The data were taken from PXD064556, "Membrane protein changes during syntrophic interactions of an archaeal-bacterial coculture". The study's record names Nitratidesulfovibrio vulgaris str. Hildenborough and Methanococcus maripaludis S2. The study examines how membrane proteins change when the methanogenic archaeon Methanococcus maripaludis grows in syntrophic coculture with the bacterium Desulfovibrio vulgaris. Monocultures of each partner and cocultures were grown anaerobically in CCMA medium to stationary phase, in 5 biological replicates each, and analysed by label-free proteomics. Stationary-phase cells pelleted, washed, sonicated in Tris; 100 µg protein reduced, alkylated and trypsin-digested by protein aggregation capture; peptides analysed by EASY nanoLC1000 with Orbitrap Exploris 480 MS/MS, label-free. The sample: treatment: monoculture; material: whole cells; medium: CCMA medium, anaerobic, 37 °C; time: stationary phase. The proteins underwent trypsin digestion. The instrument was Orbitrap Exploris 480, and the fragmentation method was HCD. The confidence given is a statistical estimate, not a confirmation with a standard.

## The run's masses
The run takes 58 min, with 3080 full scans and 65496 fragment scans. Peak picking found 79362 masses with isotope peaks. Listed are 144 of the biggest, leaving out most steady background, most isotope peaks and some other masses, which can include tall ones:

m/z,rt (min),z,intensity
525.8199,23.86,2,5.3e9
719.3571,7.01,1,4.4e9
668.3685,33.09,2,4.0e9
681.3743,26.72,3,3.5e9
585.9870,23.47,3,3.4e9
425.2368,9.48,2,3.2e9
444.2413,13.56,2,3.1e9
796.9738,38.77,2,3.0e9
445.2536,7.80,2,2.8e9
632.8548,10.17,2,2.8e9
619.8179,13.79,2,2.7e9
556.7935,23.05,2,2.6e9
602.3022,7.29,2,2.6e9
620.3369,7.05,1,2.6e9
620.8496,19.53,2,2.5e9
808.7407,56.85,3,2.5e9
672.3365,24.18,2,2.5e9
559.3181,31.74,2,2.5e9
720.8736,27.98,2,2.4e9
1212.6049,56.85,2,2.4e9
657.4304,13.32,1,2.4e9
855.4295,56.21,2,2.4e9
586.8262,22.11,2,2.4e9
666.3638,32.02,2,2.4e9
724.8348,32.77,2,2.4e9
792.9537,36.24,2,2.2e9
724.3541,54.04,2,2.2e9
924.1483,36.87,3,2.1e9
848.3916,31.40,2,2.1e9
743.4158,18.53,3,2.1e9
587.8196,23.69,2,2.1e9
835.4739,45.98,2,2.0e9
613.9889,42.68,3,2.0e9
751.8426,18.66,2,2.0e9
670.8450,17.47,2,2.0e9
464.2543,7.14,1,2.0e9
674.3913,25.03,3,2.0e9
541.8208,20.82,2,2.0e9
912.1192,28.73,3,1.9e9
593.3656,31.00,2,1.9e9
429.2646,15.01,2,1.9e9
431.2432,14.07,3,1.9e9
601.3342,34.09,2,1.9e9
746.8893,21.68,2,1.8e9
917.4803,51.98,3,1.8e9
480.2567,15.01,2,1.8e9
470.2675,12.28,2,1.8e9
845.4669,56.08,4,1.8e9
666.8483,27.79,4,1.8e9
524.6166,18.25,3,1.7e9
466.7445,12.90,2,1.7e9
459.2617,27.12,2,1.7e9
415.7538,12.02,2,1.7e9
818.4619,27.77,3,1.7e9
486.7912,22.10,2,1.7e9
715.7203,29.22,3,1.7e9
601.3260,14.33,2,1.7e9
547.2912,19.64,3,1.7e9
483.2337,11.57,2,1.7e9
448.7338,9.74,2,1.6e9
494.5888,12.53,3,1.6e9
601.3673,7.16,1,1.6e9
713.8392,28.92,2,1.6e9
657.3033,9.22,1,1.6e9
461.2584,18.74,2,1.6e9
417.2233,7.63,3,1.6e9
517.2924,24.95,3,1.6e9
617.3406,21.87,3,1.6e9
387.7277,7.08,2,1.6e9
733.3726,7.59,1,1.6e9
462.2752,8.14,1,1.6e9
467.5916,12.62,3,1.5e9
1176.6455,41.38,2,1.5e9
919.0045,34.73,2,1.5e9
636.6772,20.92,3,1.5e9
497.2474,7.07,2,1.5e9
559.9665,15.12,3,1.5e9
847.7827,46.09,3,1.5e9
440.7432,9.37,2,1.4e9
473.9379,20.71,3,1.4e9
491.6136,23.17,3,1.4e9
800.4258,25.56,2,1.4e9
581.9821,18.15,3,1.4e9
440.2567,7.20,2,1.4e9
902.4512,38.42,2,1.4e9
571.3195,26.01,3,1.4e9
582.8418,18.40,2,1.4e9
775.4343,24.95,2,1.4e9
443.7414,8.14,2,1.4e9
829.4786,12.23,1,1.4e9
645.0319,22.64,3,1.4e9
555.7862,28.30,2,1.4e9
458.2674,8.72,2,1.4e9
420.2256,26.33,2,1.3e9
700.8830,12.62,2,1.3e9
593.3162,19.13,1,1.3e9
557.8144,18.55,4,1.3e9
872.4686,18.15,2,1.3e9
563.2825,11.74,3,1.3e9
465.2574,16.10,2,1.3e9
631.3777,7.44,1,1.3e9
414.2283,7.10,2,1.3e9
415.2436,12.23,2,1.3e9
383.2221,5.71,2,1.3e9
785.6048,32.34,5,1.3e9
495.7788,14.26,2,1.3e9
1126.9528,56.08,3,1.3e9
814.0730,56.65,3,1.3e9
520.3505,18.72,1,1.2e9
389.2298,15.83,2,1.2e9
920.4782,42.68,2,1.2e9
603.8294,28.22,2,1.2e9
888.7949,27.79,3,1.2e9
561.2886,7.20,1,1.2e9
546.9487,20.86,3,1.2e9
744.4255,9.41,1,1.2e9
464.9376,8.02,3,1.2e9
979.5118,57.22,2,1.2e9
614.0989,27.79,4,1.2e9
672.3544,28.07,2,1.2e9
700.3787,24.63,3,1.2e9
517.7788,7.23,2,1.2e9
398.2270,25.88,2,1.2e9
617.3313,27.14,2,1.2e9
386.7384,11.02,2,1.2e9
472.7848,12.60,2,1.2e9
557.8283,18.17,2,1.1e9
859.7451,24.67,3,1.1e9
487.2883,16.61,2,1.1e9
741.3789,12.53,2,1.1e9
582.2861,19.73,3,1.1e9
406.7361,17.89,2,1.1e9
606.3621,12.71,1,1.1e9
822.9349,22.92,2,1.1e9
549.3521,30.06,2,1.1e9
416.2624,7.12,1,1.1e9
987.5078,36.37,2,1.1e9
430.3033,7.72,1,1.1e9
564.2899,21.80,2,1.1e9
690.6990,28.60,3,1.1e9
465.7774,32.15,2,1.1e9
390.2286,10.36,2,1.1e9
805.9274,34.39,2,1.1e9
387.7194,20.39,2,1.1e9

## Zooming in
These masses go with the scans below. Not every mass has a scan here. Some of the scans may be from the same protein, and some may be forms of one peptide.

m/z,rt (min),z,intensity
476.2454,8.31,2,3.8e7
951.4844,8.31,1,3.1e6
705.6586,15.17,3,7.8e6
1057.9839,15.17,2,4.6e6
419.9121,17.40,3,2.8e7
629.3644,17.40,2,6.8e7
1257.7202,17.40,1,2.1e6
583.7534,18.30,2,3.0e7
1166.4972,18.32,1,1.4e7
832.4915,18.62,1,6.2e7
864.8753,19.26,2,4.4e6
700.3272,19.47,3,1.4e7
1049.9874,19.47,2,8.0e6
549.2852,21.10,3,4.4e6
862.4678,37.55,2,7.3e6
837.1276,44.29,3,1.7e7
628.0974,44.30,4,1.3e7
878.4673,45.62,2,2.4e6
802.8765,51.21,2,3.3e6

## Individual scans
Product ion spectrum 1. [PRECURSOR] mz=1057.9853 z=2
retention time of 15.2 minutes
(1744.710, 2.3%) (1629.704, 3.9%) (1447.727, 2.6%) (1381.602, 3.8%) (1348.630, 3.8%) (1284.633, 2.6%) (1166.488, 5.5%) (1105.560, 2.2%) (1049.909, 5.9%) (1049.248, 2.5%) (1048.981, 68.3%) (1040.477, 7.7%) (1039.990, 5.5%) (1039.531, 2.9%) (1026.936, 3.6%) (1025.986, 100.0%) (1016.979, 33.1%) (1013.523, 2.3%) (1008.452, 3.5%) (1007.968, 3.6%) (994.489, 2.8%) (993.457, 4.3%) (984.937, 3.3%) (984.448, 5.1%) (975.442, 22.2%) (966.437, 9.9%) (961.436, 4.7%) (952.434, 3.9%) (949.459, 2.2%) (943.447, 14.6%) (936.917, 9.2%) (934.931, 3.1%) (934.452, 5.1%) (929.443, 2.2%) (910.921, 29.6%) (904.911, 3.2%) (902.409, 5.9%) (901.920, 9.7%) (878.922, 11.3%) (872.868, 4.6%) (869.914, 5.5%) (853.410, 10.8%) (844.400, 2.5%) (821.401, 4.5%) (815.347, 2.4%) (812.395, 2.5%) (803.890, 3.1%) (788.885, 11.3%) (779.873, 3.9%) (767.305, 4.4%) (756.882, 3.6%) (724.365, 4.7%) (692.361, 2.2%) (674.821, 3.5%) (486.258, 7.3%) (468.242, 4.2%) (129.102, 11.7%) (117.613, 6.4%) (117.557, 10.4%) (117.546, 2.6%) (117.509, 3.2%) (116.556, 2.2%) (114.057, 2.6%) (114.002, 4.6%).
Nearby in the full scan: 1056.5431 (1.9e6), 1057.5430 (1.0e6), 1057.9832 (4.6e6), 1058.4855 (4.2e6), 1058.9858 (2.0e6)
Annotated peaks:
ion	m/z
b4-H2O	468.242
b4	486.258
b11 2+	674.821
b12 2+	724.365
y6	767.305
b13-H2O 2+	779.873
b13 2+	788.885
y13 2+	815.347
b14-H2O 2+	844.400
b14 2+	853.410
y14 2+	872.868
b15-H2O 2+	901.920
b15-NH3 2+	902.409
y15-CH4SO 2+	904.911
b15 2+	910.921
y15 2+	936.917
b8	949.459
b16-H2O 2+	966.437
b16 2+	975.442
y16-H2O 2+	984.448
y16-NH3 2+	984.937
y16 2+	993.457
p-CH4SO 2+	1025.986
p-H2O 2+	1048.981
b9	1105.560
y9	1166.488
b11	1348.630
y11	1381.602
b12	1447.727
y13	1629.704
y14	1744.710
Possible identities:
1. ELKDM[Oxidation]TSKRQDVEEDEF - confident, 99%

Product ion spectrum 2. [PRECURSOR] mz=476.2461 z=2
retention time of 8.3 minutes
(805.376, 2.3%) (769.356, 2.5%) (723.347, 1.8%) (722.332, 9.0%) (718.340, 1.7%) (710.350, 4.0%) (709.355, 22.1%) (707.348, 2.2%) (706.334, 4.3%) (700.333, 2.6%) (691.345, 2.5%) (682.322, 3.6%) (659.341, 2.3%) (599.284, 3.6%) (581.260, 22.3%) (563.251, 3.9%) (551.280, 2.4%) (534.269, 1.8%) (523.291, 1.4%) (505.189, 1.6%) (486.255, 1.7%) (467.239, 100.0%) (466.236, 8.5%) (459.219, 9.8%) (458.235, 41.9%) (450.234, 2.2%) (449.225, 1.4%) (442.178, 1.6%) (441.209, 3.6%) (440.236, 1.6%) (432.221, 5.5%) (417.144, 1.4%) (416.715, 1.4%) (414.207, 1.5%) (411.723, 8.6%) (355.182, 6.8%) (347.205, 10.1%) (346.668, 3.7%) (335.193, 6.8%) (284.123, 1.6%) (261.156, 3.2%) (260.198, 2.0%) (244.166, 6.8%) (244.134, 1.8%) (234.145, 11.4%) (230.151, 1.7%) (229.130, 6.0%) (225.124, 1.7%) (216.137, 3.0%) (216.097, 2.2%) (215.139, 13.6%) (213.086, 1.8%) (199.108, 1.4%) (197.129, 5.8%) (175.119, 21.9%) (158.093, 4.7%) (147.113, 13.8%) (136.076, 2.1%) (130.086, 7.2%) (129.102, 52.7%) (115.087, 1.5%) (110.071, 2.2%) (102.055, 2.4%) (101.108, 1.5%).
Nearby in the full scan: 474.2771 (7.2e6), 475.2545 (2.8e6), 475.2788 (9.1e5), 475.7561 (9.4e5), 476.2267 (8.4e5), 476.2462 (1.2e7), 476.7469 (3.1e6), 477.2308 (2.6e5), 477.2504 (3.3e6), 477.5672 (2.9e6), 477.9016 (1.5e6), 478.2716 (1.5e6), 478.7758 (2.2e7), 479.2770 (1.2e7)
Compared with scan 1, the neutral mass is about 1163.48 Da lighter. Shared peaks include scan 1's b4. Shifted by that mass, divided by the ion's charge: that scan's y13 to 466.236 (y4 here), y15 2+ to 355.182 (y6 2+ here), y16 2+ to 411.723 (y7 2+ here).
Annotated peaks:
ion	m/z
imm. K	101.108
a1	102.055
y1-H2O	129.102
y1-NH3	130.086
y1	147.113
a2	215.139
y2-H2O	216.137
b2-H2O	225.124
y2	234.145
y3	335.193
y6-NH3 2+	346.668
y6 2+	355.182
y7 2+	411.723
y4	466.236
p-H2O 2+	467.239
b4	486.255
y5-H2O	563.251
y5	581.260
b5-H2O	599.284
y6-H2O	691.345
b6-H2O	700.333
y6	709.355
b6	718.340
b7	805.376
Possible identities:
1. ELKDMTSK - confident, 99%

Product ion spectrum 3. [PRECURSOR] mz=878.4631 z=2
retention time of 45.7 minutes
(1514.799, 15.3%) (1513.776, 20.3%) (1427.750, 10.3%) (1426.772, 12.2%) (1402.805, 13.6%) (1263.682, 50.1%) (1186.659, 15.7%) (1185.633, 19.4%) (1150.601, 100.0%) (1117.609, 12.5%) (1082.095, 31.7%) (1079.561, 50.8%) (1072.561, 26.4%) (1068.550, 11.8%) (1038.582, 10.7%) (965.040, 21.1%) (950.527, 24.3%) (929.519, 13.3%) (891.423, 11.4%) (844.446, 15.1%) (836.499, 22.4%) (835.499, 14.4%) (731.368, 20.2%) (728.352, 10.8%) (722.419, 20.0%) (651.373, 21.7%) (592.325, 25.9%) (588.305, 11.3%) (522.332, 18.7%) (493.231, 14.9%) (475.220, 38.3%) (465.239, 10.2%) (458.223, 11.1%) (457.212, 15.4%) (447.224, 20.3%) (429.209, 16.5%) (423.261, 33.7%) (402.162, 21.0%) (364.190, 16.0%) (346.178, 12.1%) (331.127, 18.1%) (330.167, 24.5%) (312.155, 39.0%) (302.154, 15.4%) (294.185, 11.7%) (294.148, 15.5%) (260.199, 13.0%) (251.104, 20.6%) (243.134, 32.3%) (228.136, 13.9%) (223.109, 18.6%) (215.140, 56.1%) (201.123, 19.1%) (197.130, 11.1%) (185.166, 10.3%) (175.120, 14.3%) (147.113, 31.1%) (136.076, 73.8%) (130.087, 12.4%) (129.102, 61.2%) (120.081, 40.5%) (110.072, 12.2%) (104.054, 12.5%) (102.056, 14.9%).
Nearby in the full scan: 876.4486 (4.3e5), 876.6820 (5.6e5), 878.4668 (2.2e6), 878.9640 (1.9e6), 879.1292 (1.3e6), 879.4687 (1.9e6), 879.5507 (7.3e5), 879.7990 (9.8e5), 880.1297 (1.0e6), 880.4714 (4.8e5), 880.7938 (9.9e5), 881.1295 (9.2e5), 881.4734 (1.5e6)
Annotated peaks:
ion	m/z
a1	102.056
y1-H2O	129.102
y1-NH3	130.087
imm. Y	136.076
y1	147.113
internal-LS	201.123
a2	215.140
internal-SY-CO	223.109
b2	243.134
internal-SY	251.104
y2	260.199
b3-H2O	312.155
b3	330.167
internal-LSY-H2O	346.178
internal-LSY	364.190
y3	423.261
a4	465.239
b4-H2O	475.220
b4	493.231
y4	522.332
b5-H2O	588.305
y5	651.373
y6	722.419
y7	835.499
y8	950.527
y9	1079.561
y10	1150.601
y11	1263.682
y12	1426.772
y13	1513.776
Possible identities:
1. ELSYLAEDLAEVYIK - confident, 99%
Likely co-fragmented peptide: INTELIDIIGNFTHR [z=2] - y1 175.120, b2 228.136, b4 458.223, y7 844.446, y9 1072.561, y10 1185.633

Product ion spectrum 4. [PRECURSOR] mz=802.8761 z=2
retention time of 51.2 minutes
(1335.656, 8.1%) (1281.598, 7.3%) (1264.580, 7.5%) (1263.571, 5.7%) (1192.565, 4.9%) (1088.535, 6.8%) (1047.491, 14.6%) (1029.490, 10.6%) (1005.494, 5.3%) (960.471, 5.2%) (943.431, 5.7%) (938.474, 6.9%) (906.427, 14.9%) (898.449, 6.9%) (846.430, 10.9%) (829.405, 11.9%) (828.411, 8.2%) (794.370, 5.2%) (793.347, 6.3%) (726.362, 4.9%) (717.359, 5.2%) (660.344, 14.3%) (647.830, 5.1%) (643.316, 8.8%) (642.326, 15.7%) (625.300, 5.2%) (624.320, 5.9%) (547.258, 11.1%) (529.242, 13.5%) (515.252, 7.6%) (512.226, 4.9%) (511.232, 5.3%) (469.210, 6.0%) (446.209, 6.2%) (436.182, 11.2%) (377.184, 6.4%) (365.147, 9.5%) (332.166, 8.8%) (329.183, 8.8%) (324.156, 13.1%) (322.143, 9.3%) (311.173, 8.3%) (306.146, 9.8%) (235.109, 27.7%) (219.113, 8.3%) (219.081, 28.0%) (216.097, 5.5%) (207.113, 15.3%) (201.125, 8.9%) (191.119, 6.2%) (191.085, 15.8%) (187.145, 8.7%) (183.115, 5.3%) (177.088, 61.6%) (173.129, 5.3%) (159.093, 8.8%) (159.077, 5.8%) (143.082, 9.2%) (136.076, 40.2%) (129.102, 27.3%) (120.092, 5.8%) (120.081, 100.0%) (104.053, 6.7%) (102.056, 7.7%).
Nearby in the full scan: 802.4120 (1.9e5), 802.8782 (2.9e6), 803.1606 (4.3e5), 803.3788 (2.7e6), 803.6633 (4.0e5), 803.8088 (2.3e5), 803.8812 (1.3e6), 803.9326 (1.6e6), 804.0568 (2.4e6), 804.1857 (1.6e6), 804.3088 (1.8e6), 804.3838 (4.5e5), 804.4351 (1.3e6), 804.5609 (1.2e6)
Annotated peaks: none
Possible identities: no reliable match

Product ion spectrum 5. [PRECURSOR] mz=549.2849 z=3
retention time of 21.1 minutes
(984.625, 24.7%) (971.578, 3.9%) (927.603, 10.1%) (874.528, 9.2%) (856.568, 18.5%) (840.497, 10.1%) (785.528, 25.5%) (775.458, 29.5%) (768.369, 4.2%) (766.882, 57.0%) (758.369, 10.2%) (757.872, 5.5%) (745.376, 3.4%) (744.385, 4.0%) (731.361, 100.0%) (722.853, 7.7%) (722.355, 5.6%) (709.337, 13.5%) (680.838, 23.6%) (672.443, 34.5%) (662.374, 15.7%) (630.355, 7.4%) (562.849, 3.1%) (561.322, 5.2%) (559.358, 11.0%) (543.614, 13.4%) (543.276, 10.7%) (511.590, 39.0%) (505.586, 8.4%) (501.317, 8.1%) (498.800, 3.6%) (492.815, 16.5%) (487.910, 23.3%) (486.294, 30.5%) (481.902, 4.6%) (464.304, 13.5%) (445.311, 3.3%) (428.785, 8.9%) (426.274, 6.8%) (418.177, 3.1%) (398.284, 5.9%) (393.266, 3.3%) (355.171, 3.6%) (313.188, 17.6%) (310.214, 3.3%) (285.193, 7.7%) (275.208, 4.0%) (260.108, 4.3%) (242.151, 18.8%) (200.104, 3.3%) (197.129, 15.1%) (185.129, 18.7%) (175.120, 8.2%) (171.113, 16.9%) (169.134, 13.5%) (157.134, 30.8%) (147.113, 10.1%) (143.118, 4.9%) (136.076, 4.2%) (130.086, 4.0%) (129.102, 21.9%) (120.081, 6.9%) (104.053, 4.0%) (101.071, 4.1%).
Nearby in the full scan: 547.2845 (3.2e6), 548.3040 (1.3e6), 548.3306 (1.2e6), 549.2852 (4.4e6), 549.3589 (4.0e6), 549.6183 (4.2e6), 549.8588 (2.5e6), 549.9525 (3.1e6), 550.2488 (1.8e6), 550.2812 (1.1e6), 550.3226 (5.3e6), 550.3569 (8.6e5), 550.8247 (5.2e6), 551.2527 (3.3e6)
Annotated peaks: none
Possible identities: unknown
A peptide near this m/z would explain some peaks: LGAAIINGLKK [z=2] - y1 147.113, b2 171.113, b3 242.151, y2 275.208, b4 313.188, b5 426.274, y4 445.311, y5 559.358, y6 672.443, y7 785.528, y9 927.603, y10 984.625

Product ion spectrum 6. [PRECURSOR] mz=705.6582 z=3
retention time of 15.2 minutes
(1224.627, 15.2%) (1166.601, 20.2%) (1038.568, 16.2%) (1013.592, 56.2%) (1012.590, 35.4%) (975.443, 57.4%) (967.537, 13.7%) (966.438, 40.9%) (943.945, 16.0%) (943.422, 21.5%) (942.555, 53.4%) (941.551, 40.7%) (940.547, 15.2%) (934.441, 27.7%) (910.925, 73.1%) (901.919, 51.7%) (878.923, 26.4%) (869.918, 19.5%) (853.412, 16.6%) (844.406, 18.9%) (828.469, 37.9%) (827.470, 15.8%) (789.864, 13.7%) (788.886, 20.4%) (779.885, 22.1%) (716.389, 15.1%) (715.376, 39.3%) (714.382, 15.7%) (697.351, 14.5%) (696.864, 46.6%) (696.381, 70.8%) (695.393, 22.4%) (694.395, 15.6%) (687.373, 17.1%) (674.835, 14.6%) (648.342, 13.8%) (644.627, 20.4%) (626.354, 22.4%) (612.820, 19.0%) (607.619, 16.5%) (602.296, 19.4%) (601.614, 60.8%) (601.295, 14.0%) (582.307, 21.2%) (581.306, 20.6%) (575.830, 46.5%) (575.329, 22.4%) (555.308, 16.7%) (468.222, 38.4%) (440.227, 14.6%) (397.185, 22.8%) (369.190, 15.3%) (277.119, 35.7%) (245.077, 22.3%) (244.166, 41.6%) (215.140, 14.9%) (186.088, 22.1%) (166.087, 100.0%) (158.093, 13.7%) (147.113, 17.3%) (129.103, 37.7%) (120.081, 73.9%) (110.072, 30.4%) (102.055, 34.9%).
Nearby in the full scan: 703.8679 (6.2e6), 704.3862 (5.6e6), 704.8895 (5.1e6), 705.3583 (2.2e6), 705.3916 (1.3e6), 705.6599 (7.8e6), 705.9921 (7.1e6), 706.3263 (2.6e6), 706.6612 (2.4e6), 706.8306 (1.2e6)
Same neutral mass as scan 1, in a different charge state and at about the same time. The peaks in common include scan 1's b11 2+, b13 2+, b14 2+, b15 2+ and b16 2+.
Annotated peaks:
ion	m/z
a1	102.055
imm. F	120.081
y1	166.087
a2	215.140
y2-H2O	277.119
b11 2+	674.835
b13-H2O 2+	779.885
b13 2+	788.886
b14-H2O 2+	844.406
b14 2+	853.412
b15-H2O 2+	901.919
b15 2+	910.925
b16-H2O 2+	966.438
b16 2+	975.443
Possible identities:
1. ELKDM[Oxidation]TSKRQDVEEDEF - probable, 90%

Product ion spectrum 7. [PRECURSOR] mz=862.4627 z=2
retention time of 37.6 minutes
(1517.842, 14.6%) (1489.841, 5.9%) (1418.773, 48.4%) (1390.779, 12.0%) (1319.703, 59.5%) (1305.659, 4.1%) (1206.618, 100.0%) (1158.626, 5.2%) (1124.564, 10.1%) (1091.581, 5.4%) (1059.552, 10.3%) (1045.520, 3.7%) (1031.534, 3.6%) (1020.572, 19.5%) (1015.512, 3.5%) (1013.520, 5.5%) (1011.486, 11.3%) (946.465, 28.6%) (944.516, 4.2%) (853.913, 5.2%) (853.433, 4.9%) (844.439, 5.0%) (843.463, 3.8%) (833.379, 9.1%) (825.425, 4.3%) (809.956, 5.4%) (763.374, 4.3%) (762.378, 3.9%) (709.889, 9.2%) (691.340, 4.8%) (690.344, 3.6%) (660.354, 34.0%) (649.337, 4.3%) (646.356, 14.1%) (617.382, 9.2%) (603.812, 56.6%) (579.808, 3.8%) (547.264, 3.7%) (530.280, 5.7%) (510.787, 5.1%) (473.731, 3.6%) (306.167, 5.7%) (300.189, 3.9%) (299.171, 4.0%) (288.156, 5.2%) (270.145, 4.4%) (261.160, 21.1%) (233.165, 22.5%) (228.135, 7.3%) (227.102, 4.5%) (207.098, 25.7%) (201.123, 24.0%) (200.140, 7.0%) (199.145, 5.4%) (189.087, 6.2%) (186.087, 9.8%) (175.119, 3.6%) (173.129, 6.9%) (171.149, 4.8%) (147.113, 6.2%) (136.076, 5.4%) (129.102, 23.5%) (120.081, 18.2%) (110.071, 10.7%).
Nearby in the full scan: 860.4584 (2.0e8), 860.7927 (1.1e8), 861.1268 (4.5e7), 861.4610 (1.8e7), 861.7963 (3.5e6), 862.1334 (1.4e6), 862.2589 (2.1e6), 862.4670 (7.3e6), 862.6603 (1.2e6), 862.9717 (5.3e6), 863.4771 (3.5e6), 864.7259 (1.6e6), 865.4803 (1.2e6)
Annotated peaks: none
Possible identities: unidentified

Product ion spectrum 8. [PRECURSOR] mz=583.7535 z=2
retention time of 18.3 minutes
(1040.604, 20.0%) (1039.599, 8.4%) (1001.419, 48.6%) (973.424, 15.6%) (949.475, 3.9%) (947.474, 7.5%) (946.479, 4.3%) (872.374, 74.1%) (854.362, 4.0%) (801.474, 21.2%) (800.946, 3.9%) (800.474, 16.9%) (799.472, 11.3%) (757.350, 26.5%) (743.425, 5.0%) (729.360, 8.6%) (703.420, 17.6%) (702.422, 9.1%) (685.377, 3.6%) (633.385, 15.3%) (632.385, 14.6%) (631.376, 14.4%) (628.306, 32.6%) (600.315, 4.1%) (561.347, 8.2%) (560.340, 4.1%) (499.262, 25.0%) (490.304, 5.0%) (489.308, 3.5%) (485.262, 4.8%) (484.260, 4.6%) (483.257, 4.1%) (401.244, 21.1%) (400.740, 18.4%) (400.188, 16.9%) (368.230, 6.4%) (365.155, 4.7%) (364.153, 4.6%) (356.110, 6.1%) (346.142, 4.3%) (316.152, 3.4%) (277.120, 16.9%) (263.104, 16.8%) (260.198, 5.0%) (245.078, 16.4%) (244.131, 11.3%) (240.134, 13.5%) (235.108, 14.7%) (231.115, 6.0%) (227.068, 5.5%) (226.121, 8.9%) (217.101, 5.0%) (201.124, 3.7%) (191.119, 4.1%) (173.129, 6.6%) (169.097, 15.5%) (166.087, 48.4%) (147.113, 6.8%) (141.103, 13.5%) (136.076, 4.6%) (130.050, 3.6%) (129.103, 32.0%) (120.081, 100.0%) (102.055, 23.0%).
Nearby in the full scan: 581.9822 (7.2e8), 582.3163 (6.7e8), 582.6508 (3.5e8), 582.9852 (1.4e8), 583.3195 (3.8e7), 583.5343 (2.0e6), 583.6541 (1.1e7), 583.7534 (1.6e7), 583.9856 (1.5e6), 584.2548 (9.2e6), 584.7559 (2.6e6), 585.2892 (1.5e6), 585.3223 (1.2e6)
Annotated peaks:
ion	m/z
imm. E	102.055
imm. F	120.081
y1	166.087
internal-ED-H2O	227.068
internal-ED	245.078
y2-H2O	277.120
b4	499.262
a5	600.315
b5	628.306
b6	757.350
b7-H2O	854.362
b7	872.374
a8	973.424
b8	1001.419
Possible identities:
1. RQDVEEDEF - confident, 99%

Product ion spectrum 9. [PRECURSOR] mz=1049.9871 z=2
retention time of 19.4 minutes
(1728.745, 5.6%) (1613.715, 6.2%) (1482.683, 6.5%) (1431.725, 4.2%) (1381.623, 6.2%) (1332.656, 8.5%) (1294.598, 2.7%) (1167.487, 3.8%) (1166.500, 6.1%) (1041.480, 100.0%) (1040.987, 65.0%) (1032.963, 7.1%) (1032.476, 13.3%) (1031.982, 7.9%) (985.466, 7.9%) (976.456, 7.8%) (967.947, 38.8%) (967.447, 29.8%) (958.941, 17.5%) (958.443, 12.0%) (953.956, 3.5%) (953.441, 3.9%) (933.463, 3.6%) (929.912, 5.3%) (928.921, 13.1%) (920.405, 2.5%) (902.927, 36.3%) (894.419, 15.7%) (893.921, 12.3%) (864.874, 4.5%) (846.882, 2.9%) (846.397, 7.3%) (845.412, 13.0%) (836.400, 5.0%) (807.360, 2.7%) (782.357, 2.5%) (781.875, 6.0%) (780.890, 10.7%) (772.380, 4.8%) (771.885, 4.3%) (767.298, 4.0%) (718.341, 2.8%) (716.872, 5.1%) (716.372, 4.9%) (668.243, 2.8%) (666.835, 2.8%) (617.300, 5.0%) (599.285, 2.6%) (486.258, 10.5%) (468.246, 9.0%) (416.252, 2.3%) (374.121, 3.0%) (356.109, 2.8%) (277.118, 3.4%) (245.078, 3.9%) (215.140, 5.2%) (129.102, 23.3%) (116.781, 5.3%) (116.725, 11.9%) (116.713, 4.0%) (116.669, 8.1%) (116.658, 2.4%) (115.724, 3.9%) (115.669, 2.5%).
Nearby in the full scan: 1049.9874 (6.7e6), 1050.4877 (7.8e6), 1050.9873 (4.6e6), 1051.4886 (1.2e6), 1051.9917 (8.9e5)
Against scan 6, the neutral mass is about 15.99 Da lighter. Shifted by that mass, divided by the ion's charge: scan 6's b11 2+ to 666.835, b13 2+ to 780.890, b14 2+ to 845.412, b15 2+ to 902.927, b16 2+ to 967.447.
Annotated peaks:
ion	m/z
a2	215.140
internal-ED	245.078
y2-H2O	277.118
internal-EED-H2O	356.109
internal-EED	374.121
b4-H2O	468.246
b4	486.258
b5-H2O	599.285
b5	617.300
b11 2+	666.835
y5	668.243
b12 2+	716.372
b12 2+ isotope	716.872
b6	718.341
b13-H2O 2+	771.885
b13-NH3 2+	772.380
b13 2+	780.890
y13 2+	807.360
b14-H2O 2+	836.400
b14 2+	845.412
y14 2+	864.874
b15-H2O 2+	893.921
b15-NH3 2+	894.419
b15 2+	902.927
y15-NH3 2+	920.405
y15 2+	928.921
b8	933.463
b16-H2O 2+	958.443
b16-NH3 2+	958.941
b16 2+	967.447
b16 2+ isotope	967.947
y16-H2O 2+	976.456
y16 2+	985.466
p-H2O 2+	1040.987
p-NH3 2+	1041.480
y9	1166.500
y10	1294.598
b11	1332.656
y11	1381.623
b12	1431.725
y12	1482.683
y13	1613.715
y14	1728.745
Possible identities:
1. ELKDMTSKRQDVEEDEF - confident, 99%

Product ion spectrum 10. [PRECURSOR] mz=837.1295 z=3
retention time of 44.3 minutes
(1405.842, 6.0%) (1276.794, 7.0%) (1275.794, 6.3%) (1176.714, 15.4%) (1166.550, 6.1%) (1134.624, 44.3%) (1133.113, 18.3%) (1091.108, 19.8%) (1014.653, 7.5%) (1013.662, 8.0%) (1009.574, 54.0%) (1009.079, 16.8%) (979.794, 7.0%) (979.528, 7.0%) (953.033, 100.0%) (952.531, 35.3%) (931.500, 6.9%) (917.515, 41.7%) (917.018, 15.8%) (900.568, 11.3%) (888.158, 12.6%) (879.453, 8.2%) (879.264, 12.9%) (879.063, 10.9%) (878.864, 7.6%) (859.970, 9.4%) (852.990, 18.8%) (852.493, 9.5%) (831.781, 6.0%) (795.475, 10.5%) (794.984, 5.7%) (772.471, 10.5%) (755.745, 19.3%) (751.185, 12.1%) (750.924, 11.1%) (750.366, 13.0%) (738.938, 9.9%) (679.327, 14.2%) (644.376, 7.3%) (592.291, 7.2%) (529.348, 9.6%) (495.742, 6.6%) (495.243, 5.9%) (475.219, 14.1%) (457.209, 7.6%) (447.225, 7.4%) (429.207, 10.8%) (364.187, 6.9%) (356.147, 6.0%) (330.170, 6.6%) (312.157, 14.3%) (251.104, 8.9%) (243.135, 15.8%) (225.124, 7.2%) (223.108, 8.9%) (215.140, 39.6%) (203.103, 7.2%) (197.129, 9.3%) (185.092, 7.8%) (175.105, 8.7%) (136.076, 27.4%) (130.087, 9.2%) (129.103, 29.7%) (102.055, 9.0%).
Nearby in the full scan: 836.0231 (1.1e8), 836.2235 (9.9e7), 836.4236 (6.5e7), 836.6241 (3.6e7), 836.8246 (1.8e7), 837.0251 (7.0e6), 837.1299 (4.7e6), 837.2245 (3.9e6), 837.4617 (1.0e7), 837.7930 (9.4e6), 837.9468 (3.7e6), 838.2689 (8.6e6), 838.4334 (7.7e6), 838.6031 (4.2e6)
Against scan 3, this peptide measures about 753.46 Da heavier. Shared peaks include scan 3's b2 and b3. Moved by the same mass: that scan's y1 to 900.568 (y8 here), y2 to 1013.662 (y9 here), y3 to 1176.714 (y10 here), y4 to 1275.794 (y11 here).
Annotated peaks:
ion	m/z
a1	102.055
imm. Y	136.076
a2	215.140
b2-H2O	225.124
b2	243.135
b3-H2O	312.157
b3	330.170
internal-LSY	364.187
b4-H2O	475.219
y5	529.348
y6	644.376
y7	772.471
y14 2+	794.984
y15 2+	852.493
y15 2+ isotope	852.990
y8	900.568
y16 2+	917.018
y17 2+	952.531
y18 2+	1009.079
y9	1013.662
y10	1176.714
y11	1275.794
y11 isotope	1276.794
Possible identities:
1. ELSYLAEDLAEVYIKKDLAAVR - confident, 99%

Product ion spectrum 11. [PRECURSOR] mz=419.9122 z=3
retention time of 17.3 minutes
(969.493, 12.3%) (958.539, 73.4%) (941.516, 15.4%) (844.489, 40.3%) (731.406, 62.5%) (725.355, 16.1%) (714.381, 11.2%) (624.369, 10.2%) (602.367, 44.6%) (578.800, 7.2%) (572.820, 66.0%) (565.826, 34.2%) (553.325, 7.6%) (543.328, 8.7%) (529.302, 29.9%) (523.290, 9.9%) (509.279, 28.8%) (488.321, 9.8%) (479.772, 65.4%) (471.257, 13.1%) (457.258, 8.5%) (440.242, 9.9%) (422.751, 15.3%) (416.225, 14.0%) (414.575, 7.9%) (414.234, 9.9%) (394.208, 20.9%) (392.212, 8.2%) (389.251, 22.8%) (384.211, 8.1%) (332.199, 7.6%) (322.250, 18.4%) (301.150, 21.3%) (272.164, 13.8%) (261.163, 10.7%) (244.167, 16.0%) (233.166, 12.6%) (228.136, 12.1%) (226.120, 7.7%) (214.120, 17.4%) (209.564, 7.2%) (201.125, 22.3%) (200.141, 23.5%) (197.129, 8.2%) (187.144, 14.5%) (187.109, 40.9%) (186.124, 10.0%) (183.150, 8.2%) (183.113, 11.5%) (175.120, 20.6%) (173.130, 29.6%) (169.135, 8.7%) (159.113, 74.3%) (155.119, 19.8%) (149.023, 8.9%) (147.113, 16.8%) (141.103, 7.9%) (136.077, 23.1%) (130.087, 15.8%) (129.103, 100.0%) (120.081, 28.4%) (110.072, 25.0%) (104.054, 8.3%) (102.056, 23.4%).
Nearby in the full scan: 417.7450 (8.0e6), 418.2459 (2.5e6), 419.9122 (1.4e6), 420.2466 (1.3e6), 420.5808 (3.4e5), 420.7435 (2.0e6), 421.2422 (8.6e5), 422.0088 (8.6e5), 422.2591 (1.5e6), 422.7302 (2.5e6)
Annotated peaks:
ion	m/z
imm. E	102.056
y1-H2O	129.103
y1-NH3	130.087
y1	147.113
y2 2+	159.113
b2	186.124
b4	414.234
y6 2+	422.751
b8 2+	471.257
y4	602.367
y5-NH3	714.381
y5	731.406
y6	844.489
Possible identities:
1. GKVEIEERK[Acetyl]K - probable, 90%

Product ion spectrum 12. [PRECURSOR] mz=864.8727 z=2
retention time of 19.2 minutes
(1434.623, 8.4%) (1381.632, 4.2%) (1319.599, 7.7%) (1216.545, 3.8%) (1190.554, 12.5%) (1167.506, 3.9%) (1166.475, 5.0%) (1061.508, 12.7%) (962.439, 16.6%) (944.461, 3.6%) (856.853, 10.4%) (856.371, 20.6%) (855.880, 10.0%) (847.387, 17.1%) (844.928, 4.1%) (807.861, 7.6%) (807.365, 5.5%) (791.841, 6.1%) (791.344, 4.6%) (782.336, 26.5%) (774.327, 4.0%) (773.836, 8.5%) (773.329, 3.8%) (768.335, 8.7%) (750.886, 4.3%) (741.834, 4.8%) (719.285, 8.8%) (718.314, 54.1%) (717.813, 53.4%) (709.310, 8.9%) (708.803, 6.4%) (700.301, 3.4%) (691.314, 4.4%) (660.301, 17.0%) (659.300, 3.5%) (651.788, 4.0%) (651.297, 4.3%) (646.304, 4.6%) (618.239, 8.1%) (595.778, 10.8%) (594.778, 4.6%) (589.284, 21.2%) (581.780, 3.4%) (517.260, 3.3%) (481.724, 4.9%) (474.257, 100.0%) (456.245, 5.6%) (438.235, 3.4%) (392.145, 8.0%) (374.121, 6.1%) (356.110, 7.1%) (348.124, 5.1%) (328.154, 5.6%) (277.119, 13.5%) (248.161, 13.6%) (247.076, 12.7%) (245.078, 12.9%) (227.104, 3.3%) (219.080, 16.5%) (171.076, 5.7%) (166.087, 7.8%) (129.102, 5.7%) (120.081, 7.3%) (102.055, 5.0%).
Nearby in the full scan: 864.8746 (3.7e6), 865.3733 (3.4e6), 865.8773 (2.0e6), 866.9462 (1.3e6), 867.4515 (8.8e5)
Compared with scan 9, this peptide measures about 370.23 Da lighter. The peaks in common include that scan's y11 and y13 2+. Shifted by that mass, divided by the ion's charge: scan 9's b5 to 247.076 (b2 here), b11 to 962.439 (b8 here), b11 2+ to 481.724 (b8 2+ here), b12 to 1061.508 (b9 here), b13 2+ to 595.778 (b10 2+ here).
Annotated peaks:
ion	m/z
imm. E	102.055
imm. F	120.081
y1	166.087
a2	219.080
internal-ED	245.078
b2	247.076
y2-H2O	277.119
b3	348.124
internal-EED-H2O	356.110
internal-EED	374.121
y3-H2O	392.145
b8 2+	481.724
b10 2+	595.778
b11-H2O 2+	651.297
b11-NH3 2+	651.788
b11 2+	660.301
y11 2+	691.314
b12-H2O 2+	708.803
b12-H2O 2+ isotope	709.310
b12 2+	717.813
b12 2+ isotope	718.314
y12 2+	741.834
b13-H2O 2+	773.329
b13 2+	782.336
y13 2+	807.365
y13 2+ isotope	807.861
p-NH3 2+	856.371
b8	962.439
b9	1061.508
b10	1190.554
b11	1319.599
y11	1381.632
b12	1434.623
Possible identities:
1. DMTSKRQDVEEDEF - confident, 99%

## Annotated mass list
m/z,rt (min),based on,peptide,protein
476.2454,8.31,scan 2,ELKDMTSK,Conserved hypothetical archaeal protein (Q6LWI8)
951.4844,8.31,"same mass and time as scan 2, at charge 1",ELKDMTSK,Conserved hypothetical archaeal protein (Q6LWI8)
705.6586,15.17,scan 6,ELKDM[Oxidation]TSKRQDVEEDEF,Conserved hypothetical archaeal protein (Q6LWI8)
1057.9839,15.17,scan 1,ELKDM[Oxidation]TSKRQDVEEDEF,Conserved hypothetical archaeal protein (Q6LWI8)
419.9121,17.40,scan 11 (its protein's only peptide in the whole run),GKVEIEERK[Acetyl]K,gyrA (rests on one peptide)
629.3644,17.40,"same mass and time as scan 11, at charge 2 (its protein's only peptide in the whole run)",GKVEIEERK[Acetyl]K,gyrA (rests on one peptide)
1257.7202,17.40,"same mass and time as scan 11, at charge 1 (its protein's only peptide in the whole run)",GKVEIEERK[Acetyl]K,gyrA (rests on one peptide)
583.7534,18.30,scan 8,RQDVEEDEF,Conserved hypothetical archaeal protein (Q6LWI8)
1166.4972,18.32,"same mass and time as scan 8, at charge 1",RQDVEEDEF,Conserved hypothetical archaeal protein (Q6LWI8)
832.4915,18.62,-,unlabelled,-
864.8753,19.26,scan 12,DMTSKRQDVEEDEF,Conserved hypothetical archaeal protein (Q6LWI8)
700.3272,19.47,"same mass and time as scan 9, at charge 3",ELKDMTSKRQDVEEDEF,Conserved hypothetical archaeal protein (Q6LWI8)
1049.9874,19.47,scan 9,ELKDMTSKRQDVEEDEF,Conserved hypothetical archaeal protein (Q6LWI8)
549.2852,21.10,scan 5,unlabelled,-
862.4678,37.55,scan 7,unlabelled,-
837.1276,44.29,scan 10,ELSYLAEDLAEVYIKKDLAAVR,Conserved hypothetical archaeal protein (Q6LWI8)
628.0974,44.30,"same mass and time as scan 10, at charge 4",ELSYLAEDLAEVYIKKDLAAVR,Conserved hypothetical archaeal protein (Q6LWI8)
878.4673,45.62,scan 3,ELSYLAEDLAEVYIK,Conserved hypothetical archaeal protein (Q6LWI8)
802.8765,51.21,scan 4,unlabelled,-

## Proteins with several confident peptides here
- Scans 1, 2, 3, 6, 8, 9, 10 and 12: 6 peptides of Conserved hypothetical archaeal protein (MMP1721, Q6LWI8). These scans cover residues 218-239 and 246-262 of its 262 residues.